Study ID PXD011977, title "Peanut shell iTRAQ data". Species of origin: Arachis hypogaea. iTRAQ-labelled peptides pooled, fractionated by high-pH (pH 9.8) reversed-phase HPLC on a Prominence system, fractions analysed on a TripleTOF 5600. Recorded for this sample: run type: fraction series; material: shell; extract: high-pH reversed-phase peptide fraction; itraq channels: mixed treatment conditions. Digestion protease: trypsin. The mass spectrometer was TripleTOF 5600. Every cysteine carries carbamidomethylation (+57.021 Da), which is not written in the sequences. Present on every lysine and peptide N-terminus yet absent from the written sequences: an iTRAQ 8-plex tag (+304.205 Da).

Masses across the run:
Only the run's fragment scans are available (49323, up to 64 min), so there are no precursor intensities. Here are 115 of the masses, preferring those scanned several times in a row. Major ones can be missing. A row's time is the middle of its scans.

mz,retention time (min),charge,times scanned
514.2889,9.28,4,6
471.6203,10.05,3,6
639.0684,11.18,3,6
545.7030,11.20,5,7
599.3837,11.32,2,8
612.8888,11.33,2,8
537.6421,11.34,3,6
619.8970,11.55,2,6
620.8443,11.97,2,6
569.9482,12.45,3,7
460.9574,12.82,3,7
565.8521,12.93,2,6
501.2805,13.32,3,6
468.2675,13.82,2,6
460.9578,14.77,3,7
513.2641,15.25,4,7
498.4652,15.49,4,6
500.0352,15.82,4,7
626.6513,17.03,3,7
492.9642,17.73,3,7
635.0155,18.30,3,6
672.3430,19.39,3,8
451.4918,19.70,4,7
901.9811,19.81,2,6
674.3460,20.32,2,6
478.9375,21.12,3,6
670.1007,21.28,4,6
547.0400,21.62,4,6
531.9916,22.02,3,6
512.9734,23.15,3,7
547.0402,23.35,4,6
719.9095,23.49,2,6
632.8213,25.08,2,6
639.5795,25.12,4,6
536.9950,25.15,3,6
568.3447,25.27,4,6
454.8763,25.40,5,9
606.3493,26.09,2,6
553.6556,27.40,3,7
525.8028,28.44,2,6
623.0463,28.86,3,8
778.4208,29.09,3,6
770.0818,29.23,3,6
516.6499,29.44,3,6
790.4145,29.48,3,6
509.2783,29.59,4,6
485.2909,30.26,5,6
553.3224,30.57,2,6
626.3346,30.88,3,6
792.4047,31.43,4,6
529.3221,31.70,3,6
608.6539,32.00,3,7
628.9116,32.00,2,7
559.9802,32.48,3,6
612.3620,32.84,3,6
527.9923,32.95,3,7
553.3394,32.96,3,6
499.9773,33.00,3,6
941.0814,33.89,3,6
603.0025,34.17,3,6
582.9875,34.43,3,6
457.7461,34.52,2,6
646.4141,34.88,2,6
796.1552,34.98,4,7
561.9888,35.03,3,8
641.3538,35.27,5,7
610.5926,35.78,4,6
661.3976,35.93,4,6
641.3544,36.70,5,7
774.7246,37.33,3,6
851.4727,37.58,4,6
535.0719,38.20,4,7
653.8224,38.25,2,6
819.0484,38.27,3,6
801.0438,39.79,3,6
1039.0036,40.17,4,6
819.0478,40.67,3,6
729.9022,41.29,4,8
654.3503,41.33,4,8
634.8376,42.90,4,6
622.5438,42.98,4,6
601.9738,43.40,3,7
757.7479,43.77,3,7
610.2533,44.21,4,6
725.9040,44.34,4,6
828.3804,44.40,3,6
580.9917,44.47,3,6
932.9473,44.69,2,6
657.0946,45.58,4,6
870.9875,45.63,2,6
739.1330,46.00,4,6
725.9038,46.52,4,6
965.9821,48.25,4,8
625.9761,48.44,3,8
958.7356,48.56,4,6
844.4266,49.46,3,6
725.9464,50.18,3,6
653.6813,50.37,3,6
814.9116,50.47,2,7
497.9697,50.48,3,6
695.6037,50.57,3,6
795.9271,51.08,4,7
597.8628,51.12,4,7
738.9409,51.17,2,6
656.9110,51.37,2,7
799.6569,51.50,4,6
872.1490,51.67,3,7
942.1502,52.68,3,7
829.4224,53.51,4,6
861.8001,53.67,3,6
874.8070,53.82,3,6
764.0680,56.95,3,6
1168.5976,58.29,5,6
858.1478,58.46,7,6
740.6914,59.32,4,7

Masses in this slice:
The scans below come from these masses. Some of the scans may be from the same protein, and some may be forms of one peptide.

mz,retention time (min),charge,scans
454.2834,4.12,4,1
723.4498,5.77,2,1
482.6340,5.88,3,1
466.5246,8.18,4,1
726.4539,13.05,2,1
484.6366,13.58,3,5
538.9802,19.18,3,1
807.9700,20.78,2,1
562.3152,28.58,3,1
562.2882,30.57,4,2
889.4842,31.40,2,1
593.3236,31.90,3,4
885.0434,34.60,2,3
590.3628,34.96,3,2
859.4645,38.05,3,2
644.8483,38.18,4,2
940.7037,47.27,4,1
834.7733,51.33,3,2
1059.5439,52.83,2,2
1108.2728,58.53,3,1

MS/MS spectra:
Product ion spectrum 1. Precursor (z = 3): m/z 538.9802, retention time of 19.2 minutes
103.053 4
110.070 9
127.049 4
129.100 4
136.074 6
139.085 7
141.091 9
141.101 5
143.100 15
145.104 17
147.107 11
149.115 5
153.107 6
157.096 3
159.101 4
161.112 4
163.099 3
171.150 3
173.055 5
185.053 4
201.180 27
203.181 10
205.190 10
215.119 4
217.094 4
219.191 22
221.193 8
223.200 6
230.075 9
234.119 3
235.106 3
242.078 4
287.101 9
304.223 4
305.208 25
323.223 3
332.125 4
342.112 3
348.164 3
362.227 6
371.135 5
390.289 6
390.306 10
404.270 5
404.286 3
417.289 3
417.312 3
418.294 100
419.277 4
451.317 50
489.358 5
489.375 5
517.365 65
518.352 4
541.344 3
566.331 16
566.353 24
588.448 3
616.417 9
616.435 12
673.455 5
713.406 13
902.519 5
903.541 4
Peptide call: IVVGNN[Deamidated]FDK, probability 70% or IVVGN[Deamidated]NFDK, probability 25%
What each peak is under the best match: 157.096 [int. VG]; 230.075 [int. NN[Deamidated]]; 287.101 [int. GNN[Deamidated]]; 390.306 [a(1)]; 418.294 [b(1)]; 451.317 [y(1)]; 489.375 [a(2)]; 517.365 [b(2)]; 566.353 [y(2)]; 588.448 [a(3)]; 616.435 [b(3)]; 673.455 [b(4)]; 713.406 [y(3)]; 902.519 [b(6)]

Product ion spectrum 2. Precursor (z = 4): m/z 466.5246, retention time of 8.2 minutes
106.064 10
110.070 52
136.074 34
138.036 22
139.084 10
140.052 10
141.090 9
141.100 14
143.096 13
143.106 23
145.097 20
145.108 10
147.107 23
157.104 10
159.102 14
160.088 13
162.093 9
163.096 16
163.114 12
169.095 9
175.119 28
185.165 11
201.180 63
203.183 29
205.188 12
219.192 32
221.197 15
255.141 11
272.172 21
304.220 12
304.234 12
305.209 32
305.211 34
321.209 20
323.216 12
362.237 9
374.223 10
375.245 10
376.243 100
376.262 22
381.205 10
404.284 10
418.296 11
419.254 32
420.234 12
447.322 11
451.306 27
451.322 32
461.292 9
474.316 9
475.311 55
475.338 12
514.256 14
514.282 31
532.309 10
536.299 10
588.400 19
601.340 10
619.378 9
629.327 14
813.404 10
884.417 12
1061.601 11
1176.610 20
Peptide call: AVLVDKDQNPR, probability 99%
What each peak is: 175.119 [y(1)]; 255.141 [y(2)-NH3]; 272.172 [y(2)]; 305.211 [cleaved tag]; 376.243 [b(1)]; 447.322 [a(2)]; 475.311 [b(2)]; 514.282 [y(4)]; 588.400 [b(3)]; 1061.601 [y(6)]; 1176.610 [y(7)]

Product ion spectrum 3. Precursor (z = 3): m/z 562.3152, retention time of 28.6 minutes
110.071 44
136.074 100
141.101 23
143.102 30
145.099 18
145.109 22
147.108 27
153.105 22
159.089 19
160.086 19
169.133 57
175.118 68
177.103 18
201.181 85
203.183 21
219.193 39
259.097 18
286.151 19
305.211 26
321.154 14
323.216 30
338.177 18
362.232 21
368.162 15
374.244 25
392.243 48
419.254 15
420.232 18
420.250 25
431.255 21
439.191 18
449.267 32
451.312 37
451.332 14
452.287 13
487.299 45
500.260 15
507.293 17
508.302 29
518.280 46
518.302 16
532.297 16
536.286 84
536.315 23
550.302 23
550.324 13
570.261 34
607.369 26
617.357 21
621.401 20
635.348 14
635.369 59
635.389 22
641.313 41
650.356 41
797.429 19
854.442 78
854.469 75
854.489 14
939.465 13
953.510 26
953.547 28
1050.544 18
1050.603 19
Peptide call: SGSVPVGFYALQR, probability 99%
What each peak is: 136.074 [imm Y]; 175.118 [y(1)]; 286.151 [y(2)-NH3]; 305.211 [cleaved tag]; 368.162 [int. GFY]; 392.243 [b(1)]; 431.255 [b(2)-H2O]; 449.267 [b(2)]; 487.299 [y(4)]; 508.302 [a(3)]; 518.280 [b(3)-H2O]; 607.369 [a(4)]; 617.357 [b(4)-H2O]; 635.369 [b(4)]; 650.356 [y(5)]; 797.429 [y(6)]; 854.442 [y(7)]; 953.510 [y(8)]

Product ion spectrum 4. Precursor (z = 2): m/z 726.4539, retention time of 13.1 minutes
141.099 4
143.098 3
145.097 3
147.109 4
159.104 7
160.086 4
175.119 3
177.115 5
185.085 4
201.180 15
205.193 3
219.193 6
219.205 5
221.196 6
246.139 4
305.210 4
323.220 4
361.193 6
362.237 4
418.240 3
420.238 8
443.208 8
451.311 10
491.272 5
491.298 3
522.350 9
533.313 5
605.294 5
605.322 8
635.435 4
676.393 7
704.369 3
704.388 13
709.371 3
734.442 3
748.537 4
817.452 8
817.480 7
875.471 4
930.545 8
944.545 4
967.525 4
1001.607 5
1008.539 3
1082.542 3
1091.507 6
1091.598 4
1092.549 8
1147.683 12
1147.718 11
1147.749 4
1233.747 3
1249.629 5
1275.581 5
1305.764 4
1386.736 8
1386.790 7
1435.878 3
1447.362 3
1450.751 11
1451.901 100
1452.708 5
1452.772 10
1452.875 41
Peptide call: GENVILAK, probability 99%
What each peak is: 305.210 [cleaved tag]; 362.237 [b(1)]; 451.311 [y(1)]; 491.272 [b(2)]; 522.350 [y(2)]; 605.322 [b(3)]; 635.435 [y(3)]; 676.393 [a(4)]; 704.388 [b(4)]; 748.537 [y(4)]; 817.480 [b(5)]; 930.545 [b(6)]; 1001.607 [b(7)]; 1451.901 [p]

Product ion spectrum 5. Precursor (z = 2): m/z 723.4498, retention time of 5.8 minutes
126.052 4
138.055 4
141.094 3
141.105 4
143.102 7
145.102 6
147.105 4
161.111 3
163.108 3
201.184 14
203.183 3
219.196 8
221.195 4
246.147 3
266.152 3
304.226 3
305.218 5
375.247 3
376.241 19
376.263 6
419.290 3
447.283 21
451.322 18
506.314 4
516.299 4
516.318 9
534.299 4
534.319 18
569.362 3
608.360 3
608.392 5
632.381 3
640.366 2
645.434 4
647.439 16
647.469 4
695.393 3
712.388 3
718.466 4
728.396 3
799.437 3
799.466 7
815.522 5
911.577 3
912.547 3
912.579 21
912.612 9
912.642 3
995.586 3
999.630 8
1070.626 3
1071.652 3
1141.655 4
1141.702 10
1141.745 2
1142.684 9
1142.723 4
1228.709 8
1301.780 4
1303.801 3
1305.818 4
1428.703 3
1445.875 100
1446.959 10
Peptide call: AASPPAPVK, probability 99%
What each peak is: 266.152 [int. PPA]; 419.290 [a(2)]; 447.283 [b(2)]; 451.322 [y(1)]; 516.299 [b(3)-H2O]; 534.319 [b(3)]; 647.439 [y(3)]; 718.466 [y(4)]; 799.466 [b(6)]; 815.522 [y(5)]; 912.579 [y(6)]; 995.586 [b(8)]; 999.630 [y(7)]

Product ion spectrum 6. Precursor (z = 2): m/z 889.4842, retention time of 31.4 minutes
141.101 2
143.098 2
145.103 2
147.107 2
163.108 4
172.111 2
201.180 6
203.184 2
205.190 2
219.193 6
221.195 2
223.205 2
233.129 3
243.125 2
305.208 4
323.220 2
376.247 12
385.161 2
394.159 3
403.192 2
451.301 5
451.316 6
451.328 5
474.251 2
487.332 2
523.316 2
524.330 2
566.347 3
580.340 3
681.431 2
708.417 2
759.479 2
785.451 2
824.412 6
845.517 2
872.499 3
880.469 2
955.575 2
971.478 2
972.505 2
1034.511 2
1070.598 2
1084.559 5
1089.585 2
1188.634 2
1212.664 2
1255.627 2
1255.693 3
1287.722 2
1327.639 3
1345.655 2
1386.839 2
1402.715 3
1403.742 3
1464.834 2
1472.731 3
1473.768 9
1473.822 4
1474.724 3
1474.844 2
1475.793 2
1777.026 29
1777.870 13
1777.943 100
Peptide call: AFGEDFLQDK, probability 99%
What each peak is: 376.247 [b(1)]; 451.316 [y(1)]; 523.316 [b(2)]; 566.347 [y(2)]; 580.340 [b(3)]; 824.412 [b(5)]; 880.469 [p-H2O^2]; 971.478 [b(6)]; 1084.559 [b(7)]; 1255.627 [y(8)]; 1327.639 [b(9)]; 1402.715 [y(9)]; 1777.943 [p]

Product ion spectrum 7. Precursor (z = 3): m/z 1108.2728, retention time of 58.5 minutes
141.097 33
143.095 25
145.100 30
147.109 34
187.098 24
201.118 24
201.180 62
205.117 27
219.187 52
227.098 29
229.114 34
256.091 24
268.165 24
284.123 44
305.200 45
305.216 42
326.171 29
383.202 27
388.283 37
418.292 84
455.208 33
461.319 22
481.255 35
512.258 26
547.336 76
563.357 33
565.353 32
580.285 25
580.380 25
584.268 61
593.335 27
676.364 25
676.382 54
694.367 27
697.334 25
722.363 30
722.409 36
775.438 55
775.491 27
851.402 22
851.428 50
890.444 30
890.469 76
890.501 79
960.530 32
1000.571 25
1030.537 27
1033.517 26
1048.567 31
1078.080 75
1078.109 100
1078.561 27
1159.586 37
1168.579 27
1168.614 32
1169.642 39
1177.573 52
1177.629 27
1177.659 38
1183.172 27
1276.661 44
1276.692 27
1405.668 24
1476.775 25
Peptide call: LEEVDASEVEAVFKPLGPEVEELSV, probability 90%
What each peak is: 205.117 [y(2)]; 268.165 [int. PLG]; 284.123 [int. GPE]; 326.171 [int. PEV]; 418.292 [b(1)]; 455.208 [int. PEVE]; 547.336 [b(2)]; 676.382 [b(3)]; 697.334 [int. PEVEEL]; 775.438 [b(4)]; 890.469 [b(5)]; 1030.537 [b(7)-H2O]; 1048.567 [b(7)]; 1078.080 [b(14)^2]; 1159.586 [b(8)-H2O]; 1168.614 [y(11)]; 1177.573 [b(8)]; 1183.172 [b(16)^2]; 1276.661 [b(9)]; 1405.668 [b(10)]

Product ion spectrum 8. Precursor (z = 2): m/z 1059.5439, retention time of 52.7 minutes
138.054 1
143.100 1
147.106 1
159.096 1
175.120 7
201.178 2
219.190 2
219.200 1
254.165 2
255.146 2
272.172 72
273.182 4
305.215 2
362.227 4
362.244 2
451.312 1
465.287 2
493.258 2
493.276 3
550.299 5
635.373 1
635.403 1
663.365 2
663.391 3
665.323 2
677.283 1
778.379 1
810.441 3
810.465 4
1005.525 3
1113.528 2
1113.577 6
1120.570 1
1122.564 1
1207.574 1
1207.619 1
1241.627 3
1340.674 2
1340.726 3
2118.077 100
Peptide call: GMGLFTSDQVLFMDPR, probability 99%
What each peak is: 175.120 [y(1)]; 255.146 [y(2)-NH3]; 272.172 [y(2)]; 305.215 [cleaved tag]; 362.227 [b(1)]; 465.287 [a(2)]; 493.276 [b(2)]; 550.299 [b(3)]; 663.391 [b(4)]; 778.379 [y(6)]; 810.441 [b(5)]; 1005.525 [y(8)]; 1113.577 [b(8)]; 1207.574 [y(10)]; 1241.627 [b(9)]; 1340.674 [b(10)]; 2118.077 [p]

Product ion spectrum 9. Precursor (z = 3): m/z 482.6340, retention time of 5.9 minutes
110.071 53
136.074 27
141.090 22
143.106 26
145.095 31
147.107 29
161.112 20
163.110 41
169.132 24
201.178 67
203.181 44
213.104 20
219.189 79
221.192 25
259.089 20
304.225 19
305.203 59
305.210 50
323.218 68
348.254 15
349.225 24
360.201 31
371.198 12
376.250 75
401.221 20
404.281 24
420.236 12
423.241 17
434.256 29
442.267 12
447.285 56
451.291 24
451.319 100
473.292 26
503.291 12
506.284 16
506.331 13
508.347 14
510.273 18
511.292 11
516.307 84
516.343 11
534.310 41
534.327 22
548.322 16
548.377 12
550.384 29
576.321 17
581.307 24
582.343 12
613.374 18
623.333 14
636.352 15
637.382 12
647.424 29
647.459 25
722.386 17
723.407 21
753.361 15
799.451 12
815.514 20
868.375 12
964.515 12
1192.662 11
The same neutral mass as scan 5, at another charge and at about the same time. Recurring here: scan 5's b(2), b(3), b(6), y(1) and y(5).
Peptide call: AASPPAPVK, probability 99%
What each peak is: 305.210 [cleaved tag]; 348.254 [a(1)]; 376.250 [b(1)]; 447.285 [b(2)]; 451.319 [y(1)]; 506.331 [a(3)]; 516.307 [b(3)-H2O]; 534.327 [b(3)]; 550.384 [y(2)]; 799.451 [b(6)]; 815.514 [y(5)]

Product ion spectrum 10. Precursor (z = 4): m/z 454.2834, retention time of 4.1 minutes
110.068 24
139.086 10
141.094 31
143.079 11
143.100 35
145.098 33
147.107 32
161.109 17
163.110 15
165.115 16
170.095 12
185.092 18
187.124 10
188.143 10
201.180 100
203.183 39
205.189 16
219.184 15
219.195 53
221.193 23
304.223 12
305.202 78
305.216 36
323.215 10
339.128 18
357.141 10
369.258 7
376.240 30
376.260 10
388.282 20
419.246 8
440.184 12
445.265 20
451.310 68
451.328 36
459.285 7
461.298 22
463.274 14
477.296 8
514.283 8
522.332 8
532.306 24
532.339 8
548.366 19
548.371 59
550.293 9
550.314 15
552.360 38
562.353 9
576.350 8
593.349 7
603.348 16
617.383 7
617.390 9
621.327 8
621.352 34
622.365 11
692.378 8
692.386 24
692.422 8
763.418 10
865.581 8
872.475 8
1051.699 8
Peptide call: ASSAAAAKPK, probability 99%
What each peak is: 445.265 [b(2)-H2O]; 451.310 [y(1)]; 463.274 [b(2)]; 532.306 [b(3)-H2O]; 548.371 [y(2)]; 550.314 [b(3)]; 593.349 [a(4)]; 603.348 [b(4)-H2O]; 621.352 [b(4)]; 692.386 [b(5)]; 763.418 [b(6)]; 1051.699 [y(4)]

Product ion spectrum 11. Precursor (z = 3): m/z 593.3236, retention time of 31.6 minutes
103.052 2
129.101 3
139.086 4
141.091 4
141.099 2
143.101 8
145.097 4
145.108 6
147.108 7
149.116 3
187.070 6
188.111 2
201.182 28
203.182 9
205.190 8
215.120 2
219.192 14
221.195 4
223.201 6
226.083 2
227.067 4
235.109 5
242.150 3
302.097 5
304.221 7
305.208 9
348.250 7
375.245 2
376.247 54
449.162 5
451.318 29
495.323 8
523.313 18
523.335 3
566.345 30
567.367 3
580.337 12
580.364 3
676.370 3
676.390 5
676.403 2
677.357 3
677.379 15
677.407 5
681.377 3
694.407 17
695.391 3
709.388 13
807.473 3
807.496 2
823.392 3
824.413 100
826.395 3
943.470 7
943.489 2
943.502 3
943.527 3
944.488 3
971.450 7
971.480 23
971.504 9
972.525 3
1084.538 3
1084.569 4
The same neutral mass as scan 6, in a different charge state and at about the same time. Recurring here: scan 6's b(1), b(2), b(3), b(5), b(6), b(7), y(1) and y(2).
Peptide call: AFGEDFLQDK, probability 99%
What each peak is: 187.070 [int. GE]; 242.150 [int. LQ]; 302.097 [int. GED]; 348.250 [a(1)]; 376.247 [b(1)]; 451.318 [y(1)]; 495.323 [a(2)]; 523.313 [b(2)]; 566.345 [y(2)]; 580.337 [b(3)]; 676.390 [y(3)-H2O]; 677.379 [y(3)-NH3]; 694.407 [y(3)]; 709.388 [b(4)]; 807.496 [y(4)]; 824.413 [b(5)]; 943.489 [a(6)]; 971.480 [b(6)]; 1084.569 [b(7)]

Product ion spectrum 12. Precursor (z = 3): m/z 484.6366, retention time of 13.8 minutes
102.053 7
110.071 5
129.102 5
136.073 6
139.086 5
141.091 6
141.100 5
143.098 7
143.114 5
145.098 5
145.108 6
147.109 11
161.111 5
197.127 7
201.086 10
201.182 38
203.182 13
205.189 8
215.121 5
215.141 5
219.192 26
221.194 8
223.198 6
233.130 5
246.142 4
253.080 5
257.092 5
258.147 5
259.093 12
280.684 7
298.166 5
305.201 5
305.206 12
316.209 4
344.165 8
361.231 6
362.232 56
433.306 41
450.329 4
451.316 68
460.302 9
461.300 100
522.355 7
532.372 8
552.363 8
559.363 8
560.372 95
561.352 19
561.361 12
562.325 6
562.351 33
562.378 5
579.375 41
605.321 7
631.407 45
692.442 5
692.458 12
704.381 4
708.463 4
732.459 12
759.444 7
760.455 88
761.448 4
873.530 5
Peptide call: GVVAEIQK, probability 99%
What each peak is: 102.053 [imm E]; 201.086 [int. AE]; 362.232 [b(1)]; 433.306 [a(2)]; 451.316 [y(1)]; 461.300 [b(2)]; 532.372 [a(3)]; 560.372 [b(3)]; 561.361 [y(2)-H2O]; 562.351 [y(2)-NH3]; 579.375 [y(2)]; 631.407 [b(4)]; 692.458 [y(3)]; 760.455 [b(5)]; 873.530 [b(6)]

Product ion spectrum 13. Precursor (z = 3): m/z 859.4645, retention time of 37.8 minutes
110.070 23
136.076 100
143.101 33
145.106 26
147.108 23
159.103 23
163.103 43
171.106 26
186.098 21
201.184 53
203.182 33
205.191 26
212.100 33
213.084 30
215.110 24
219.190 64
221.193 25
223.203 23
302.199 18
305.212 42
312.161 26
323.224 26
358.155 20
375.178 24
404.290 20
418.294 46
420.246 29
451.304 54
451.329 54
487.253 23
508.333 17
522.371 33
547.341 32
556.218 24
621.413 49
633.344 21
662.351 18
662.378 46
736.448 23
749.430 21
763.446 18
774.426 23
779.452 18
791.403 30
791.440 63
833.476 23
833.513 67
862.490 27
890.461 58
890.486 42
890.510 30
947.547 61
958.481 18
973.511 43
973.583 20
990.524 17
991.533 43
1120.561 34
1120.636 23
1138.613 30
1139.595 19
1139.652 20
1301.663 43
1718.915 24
Peptide call: LEDEVTFYQTVNPDVAK, probability 99%
What each peak is: 136.076 [imm Y]; 305.212 [cleaved tag]; 418.294 [b(1)]; 547.341 [b(2)]; 621.413 [y(3)]; 662.378 [b(3)]; 736.448 [y(4)]; 791.403 [b(4)]; 833.513 [y(5)]; 862.490 [a(5)]; 890.486 [b(5)]; 947.547 [y(6)]; 973.511 [b(6)-H2O]; 991.533 [b(6)]; 1120.561 [b(7)-H2O]; 1138.613 [b(7)]; 1301.663 [b(8)]

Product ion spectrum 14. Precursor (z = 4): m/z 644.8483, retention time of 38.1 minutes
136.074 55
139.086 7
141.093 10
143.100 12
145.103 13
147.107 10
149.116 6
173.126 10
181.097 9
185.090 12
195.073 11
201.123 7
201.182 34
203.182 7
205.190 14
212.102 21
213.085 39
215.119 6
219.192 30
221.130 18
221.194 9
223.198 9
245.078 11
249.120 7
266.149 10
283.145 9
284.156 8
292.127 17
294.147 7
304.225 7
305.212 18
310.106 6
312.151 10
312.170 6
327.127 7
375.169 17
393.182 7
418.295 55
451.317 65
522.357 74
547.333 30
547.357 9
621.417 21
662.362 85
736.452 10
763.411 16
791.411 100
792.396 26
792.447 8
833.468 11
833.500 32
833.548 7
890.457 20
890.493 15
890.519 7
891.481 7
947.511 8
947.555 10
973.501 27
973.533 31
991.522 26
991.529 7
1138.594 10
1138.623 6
Same neutral mass as scan 13, in a different charge state and at about the same time. The peaks in common include that scan's b(4), b(5), b(6), b(7), y(3), y(4), y(5) and y(6).
Peptide call: LEDEVTFYQTVNPDVAK, probability 99%
What each peak is: 136.074 [imm Y]; 173.126 [int. VT-CO]; 185.090 [int. PD-CO]; 201.123 [int. VT]; 212.102 [int. NP]; 213.085 [int. PD]; 221.130 [int. TF-CO]; 245.078 [int. ED]; 249.120 [int. TF]; 292.127 [int. YQ]; 305.212 [cleaved tag]; 327.127 [int. NPD]; 418.295 [b(1)]; 451.317 [y(1)]; 522.357 [y(2)]; 547.333 [b(2)]; 621.417 [y(3)]; 662.362 [b(3)]; 736.452 [y(4)]; 763.411 [a(4)]; 791.411 [b(4)]; 833.500 [y(5)]; 890.493 [b(5)]; 947.555 [y(6)]; 973.501 [b(6)-H2O]; 991.522 [b(6)]; 1138.594 [b(7)]

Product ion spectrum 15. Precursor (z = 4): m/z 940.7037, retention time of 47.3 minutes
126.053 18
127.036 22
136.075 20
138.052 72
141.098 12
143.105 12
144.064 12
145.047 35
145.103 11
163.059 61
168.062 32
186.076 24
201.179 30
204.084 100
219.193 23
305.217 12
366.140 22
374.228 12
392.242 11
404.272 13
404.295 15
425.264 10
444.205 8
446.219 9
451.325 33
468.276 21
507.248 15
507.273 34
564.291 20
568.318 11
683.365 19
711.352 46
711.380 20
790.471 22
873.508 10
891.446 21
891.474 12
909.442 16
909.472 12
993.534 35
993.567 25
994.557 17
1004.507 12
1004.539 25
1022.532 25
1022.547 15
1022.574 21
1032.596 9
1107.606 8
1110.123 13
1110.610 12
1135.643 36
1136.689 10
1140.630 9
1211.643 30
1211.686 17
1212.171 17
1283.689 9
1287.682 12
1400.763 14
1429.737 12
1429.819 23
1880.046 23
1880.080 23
Peptide call: SDGFPTLLFFPAGNK, glycosylated (about 1541 Da of glycan, composition uncertain), probability 90%
What each peak is: 138.052 [HexNAc fragment oxonium]; 144.064 [HexNAc fragment oxonium]; 186.076 [HexNAc-H2O oxonium]; 204.084 [HexNAc oxonium]; 366.140 [HexHexNAc oxonium]; 392.242 [b(1)]; 451.325 [y(1)]; 507.273 [b(2)]; 564.291 [b(3)]; 683.365 [a(4)]; 711.352 [b(4)]; 790.471 [y(5)]; 891.446 [b(6)-H2O]; 909.472 [b(6)]; 994.557 [a(7)]; 1004.539 [b(7)-H2O]; 1022.547 [b(7)]; 1110.123 [Y0^2]; 1135.643 [b(8)]; 1211.643 [Y1^2]

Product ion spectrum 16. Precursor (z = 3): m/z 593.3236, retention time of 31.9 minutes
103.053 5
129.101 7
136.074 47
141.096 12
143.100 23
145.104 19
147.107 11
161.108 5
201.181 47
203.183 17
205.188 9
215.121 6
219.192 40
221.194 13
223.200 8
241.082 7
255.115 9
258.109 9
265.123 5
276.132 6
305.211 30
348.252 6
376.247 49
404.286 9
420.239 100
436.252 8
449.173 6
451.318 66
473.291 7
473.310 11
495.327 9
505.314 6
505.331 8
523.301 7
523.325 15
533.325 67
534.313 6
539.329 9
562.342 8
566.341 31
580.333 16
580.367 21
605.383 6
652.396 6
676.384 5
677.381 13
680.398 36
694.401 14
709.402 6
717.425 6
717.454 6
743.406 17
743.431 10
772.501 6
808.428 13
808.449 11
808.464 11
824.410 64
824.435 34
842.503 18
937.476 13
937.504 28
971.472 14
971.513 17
The same precursor as scan 11 and at about the same time. Shared peaks include that scan's b(1), b(2), b(3), b(5), b(6), y(1), y(2) and y(3).
Peptide call: AFGEDFLQDK, probability 99%
What each peak is: 305.211 [cleaved tag]; 348.252 [a(1)]; 376.247 [b(1)]; 451.318 [y(1)]; 495.327 [a(2)]; 505.314 [b(2)-H2O]; 523.325 [b(2)]; 566.341 [y(2)]; 580.333 [b(3)]; 676.384 [y(3)-H2O]; 677.381 [y(3)-NH3]; 694.401 [y(3)]; 824.410 [b(5)]; 971.472 [b(6)]

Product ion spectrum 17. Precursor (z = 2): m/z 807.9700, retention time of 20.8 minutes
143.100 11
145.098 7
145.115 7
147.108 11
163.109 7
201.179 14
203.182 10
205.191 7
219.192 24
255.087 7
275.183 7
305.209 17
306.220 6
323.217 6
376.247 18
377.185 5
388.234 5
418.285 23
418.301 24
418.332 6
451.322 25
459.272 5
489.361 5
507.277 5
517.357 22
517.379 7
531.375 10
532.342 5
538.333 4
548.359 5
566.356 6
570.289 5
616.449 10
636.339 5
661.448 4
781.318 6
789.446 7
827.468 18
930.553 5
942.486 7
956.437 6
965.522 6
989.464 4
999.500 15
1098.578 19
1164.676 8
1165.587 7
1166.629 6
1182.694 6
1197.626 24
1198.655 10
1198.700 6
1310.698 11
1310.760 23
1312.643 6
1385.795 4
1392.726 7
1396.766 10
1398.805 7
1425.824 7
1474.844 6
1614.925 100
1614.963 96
Peptide call: IVVGN[Deamidated]NFDK, probability 95%
What each peak is: 418.301 [b(1)]; 451.322 [y(1)]; 489.361 [a(2)]; 517.357 [b(2)]; 566.356 [y(2)]; 827.468 [y(4)]; 942.486 [y(5)]; 999.500 [y(6)]; 1098.578 [y(7)]; 1197.626 [y(8)]

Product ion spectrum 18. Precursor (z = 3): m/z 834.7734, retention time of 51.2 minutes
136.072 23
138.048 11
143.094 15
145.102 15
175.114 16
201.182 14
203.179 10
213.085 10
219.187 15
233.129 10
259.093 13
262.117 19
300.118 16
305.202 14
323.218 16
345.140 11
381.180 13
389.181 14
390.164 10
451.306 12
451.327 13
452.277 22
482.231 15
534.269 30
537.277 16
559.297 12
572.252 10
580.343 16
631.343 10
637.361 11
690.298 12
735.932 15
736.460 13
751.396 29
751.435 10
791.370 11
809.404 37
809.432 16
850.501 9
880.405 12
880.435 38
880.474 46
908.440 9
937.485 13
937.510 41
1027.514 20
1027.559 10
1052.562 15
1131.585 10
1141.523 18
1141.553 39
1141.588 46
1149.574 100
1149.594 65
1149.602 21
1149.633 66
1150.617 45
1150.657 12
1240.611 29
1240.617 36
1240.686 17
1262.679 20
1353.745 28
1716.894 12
Peptide call: FQGGDAFNVIPDSVTIGGTFR, probability 99%
What each peak is: 300.118 [int. PDS]; 452.277 [b(1)]; 537.277 [y(5)]; 580.343 [b(2)]; 637.361 [b(3)]; 751.396 [y(7)]; 809.404 [b(5)]; 880.435 [b(6)]; 937.510 [y(9)]; 1027.514 [b(7)]; 1131.585 [y(11)-H2O]; 1141.553 [b(8)]; 1149.594 [y(11)]; 1240.617 [b(9)]; 1262.679 [y(12)]

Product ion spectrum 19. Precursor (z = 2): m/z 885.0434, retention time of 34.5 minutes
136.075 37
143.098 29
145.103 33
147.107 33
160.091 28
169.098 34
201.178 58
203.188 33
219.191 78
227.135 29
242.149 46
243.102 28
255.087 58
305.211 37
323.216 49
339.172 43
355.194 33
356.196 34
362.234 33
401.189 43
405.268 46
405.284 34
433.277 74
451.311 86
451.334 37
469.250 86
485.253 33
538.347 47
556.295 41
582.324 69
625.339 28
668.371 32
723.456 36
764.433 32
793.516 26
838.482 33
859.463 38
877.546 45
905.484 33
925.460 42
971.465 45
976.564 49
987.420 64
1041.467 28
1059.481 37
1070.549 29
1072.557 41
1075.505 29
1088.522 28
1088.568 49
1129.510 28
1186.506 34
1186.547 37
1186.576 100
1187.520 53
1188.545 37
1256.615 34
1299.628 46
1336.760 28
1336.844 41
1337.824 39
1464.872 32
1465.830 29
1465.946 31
Peptide call: GAPFSLVLTQK, probability 90%
What each peak is: 305.211 [cleaved tag]; 362.234 [b(1)]; 405.284 [a(2)]; 433.277 [b(2)]; 451.311 [y(1)]; 538.347 [y(7)-NH3^2]; 764.433 [b(5)]; 793.516 [y(4)]; 976.564 [b(7)]

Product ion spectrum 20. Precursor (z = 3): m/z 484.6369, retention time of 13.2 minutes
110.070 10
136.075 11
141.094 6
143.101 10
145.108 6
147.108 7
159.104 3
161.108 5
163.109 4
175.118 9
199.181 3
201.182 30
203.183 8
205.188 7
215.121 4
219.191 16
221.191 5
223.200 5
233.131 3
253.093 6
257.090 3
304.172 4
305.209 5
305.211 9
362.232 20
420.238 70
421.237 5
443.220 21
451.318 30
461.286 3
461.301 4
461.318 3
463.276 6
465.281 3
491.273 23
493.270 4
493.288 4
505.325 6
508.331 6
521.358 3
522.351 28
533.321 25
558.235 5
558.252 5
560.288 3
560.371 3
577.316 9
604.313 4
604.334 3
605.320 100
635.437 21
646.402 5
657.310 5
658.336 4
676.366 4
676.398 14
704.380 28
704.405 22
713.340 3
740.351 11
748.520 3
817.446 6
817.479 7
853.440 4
The same neutral mass as scan 4, at another charge and at about the same time. Recurring here: that scan's b(2), b(3), b(4), b(5), y(1), y(2), y(3) and y(4).
Peptide call: GENVILAK, probability 99%
What each peak is: 305.211 [cleaved tag]; 362.232 [b(1)]; 451.318 [y(1)]; 463.276 [a(2)]; 491.273 [b(2)]; 505.325 [y(2)-NH3]; 522.351 [y(2)]; 577.316 [a(3)]; 605.320 [b(3)]; 635.437 [y(3)]; 704.380 [b(4)]; 748.520 [y(4)]; 817.479 [b(5)]

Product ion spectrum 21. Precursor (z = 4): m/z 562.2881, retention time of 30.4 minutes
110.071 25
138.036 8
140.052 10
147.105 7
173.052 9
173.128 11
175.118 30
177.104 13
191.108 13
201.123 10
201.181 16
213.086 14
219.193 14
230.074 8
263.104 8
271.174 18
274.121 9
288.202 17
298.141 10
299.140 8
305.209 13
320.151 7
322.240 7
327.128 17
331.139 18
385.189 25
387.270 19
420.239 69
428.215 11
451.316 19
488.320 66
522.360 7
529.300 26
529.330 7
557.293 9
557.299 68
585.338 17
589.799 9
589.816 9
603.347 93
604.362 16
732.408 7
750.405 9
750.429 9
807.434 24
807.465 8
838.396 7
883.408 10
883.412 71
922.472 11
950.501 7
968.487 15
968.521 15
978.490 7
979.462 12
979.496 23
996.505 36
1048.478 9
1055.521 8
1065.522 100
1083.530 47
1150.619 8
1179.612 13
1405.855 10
Peptide call: DHPDNLSLAGDGFDTVIR, probability 99%
What each peak is: 110.071 [imm H]; 173.128 [int. LS-CO]; 175.118 [y(1)]; 201.123 [int. LS]; 213.086 [int. PD]; 230.074 [int. DN]; 263.104 [int. FD]; 271.174 [y(2)-NH3]; 288.202 [y(2)]; 305.209 [cleaved tag]; 327.128 [int. PDN]; 385.189 [b(4)^2]; 387.270 [y(3)]; 420.239 [b(1)]; 488.320 [y(4)]; 529.300 [a(2)]; 557.299 [b(2)]; 585.338 [y(5)-H2O]; 589.816 [b(8)-H2O^2]; 603.347 [y(5)]; 732.408 [y(6)-H2O]; 750.405 [y(6)]; 807.434 [y(7)]; 883.412 [b(5)]; 922.472 [y(8)]; 978.490 [b(6)-H2O]; 979.462 [b(6)-NH3]; 979.496 [y(9)]; 996.505 [b(6)]; 1065.522 [b(7)-H2O]; 1083.530 [b(7)]; 1179.612 [b(8)-NH3]

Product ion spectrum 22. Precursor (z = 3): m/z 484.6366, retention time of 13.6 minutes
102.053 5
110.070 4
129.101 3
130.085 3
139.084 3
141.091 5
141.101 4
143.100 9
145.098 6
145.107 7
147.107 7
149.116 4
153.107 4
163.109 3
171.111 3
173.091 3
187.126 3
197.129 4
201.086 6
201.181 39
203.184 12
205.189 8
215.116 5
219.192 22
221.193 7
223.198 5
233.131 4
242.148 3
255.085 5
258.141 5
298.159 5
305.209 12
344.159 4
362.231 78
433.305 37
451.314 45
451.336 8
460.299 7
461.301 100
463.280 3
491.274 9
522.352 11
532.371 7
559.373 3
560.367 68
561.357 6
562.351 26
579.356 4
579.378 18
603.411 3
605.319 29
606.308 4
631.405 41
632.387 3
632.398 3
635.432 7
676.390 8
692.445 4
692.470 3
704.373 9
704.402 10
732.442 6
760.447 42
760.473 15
The same precursor as scan 12 and at about the same time. Recurring here: scan 12's b(1), b(2), b(3), b(4), b(5), y(1), y(2) and y(3).
Peptide call: GVVAEIQK, probability 99%
What each peak is: 102.053 [imm E]; 171.111 [int. VA]; 173.091 [int. AE-CO]; 201.086 [int. AE]; 242.148 [int. IQ]; 305.209 [cleaved tag]; 362.231 [b(1)]; 433.305 [a(2)]; 451.314 [y(1)]; 461.301 [b(2)]; 532.371 [a(3)]; 560.367 [b(3)]; 562.351 [y(2)-NH3]; 579.378 [y(2)]; 603.411 [a(4)]; 631.405 [b(4)]; 692.470 [y(3)]; 760.447 [b(5)]

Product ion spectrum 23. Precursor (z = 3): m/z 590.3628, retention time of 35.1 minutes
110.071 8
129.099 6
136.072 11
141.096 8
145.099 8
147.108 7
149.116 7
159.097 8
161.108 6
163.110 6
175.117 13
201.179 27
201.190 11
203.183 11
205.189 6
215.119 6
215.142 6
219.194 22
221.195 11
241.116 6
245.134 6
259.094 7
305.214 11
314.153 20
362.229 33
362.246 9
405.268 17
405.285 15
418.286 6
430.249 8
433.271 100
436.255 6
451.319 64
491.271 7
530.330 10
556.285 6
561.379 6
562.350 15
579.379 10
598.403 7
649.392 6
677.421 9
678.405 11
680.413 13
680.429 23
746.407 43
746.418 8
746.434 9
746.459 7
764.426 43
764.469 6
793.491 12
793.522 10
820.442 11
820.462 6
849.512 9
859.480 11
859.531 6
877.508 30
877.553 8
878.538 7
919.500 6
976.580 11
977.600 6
Same neutral mass as scan 19, in a different charge state. Recurring here: that scan's b(1), b(2), b(5), b(7), y(1) and y(4).
Peptide call: GAPFSLVLTQK, probability 99%
What each peak is: 215.142 [int. LT]; 305.214 [cleaved tag]; 362.229 [b(1)]; 433.271 [b(2)]; 451.319 [y(1)]; 530.330 [b(3)]; 562.350 [y(2)-NH3]; 579.379 [y(2)]; 680.429 [y(3)]; 746.418 [b(5)-H2O]; 764.426 [b(5)]; 793.522 [y(4)]; 849.512 [a(6)]; 877.508 [b(6)]; 976.580 [b(7)]

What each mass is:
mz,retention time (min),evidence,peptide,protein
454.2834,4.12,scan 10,ASSAAAAKPK,H15 domain-containing protein (A0A445BJH2)
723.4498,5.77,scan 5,AASPPAPVK,H15 domain-containing protein (A0A445BJH2)
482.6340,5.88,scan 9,AASPPAPVK,H15 domain-containing protein (A0A445BJH2)
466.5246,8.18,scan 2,AVLVDKDQNPR,3-hydroxyisobutyryl-CoA hydrolase (A0A445DXE5)
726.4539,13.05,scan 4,GENVILAK,Protein disulfide-isomerase (A0A444Y833)
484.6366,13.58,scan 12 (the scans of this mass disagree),GVVAEIQK,3-hydroxyisobutyryl-CoA hydrolase (A0A445DXE5)
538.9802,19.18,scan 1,IVVGNN[Deamidated]FDK (site uncertain),Protein disulfide-isomerase (A0A444Y833)
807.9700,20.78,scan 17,IVVGN[Deamidated]NFDK,Protein disulfide-isomerase (A0A444Y833)
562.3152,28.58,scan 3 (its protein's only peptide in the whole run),SGSVPVGFYALQR,C3H1-type domain-containing protein (A0A444ZRD5) (rests on one peptide)
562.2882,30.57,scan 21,DHPDNLSLAGDGFDTVIR,Peroxidase (A0A444ZAI4)
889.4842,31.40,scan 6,AFGEDFLQDK,Protein disulfide-isomerase (A0A444Y833)
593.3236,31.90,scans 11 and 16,AFGEDFLQDK,Protein disulfide-isomerase (A0A444Y833)
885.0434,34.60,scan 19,GAPFSLVLTQK,3-hydroxyisobutyryl-CoA hydrolase (A0A445DXE5)
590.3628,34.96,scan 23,GAPFSLVLTQK,3-hydroxyisobutyryl-CoA hydrolase (A0A445DXE5)
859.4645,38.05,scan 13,LEDEVTFYQTVNPDVAK,Protein disulfide-isomerase (A0A444Y833)
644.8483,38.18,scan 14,LEDEVTFYQTVNPDVAK,Protein disulfide-isomerase (A0A444Y833)
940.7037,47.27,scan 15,"SDGFPTLLFFPAGNK, glycosylated (about 1541 Da of glycan, composition uncertain)",Protein disulfide-isomerase (A0A444Y833)
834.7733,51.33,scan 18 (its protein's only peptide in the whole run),FQGGDAFNVIPDSVTIGGTFR,Peptidase M20 dimerisation domain-containing protein (A0A444XDA0) (rests on one peptide)
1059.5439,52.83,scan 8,GMGLFTSDQVLFMDPR,Peroxidase (A0A444ZAI4)
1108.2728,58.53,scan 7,LEEVDASEVEAVFKPLGPEVEELSV,3-hydroxyisobutyryl-CoA hydrolase (A0A445DXE5)

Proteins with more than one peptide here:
- Scans 1, 4, 6, 11, 13, 14, 15, 16, 17 and 20: 5 peptides of Protein disulfide-isomerase (Ahy_B08g094091, A0A444Y833). These scans cover residues 145-152, 246-262, 410-419, 439-447 and 505-519 of its 586 residues.
- Scans 2, 7, 12, 19, 22 and 23: 4 peptides of 3-hydroxyisobutyryl-CoA hydrolase (Ahy_A03g014327, A0A445DXE5). These scans cover residues 119-126, 359-369, 414-424 and 430-454 of its 454 residues.
- Scans 5, 9 and 10: 2 peptides of H15 domain-containing protein (Ahy_A09g044056, A0A445BJH2). These scans cover residues 92-100 and 105-114 of its 198 residues.
- Scans 8 and 21: 2 peptides of Peroxidase (Ahy_B05g079661, A0A444ZAI4). These scans cover residues 89-106 and 265-280 of its 326 residues.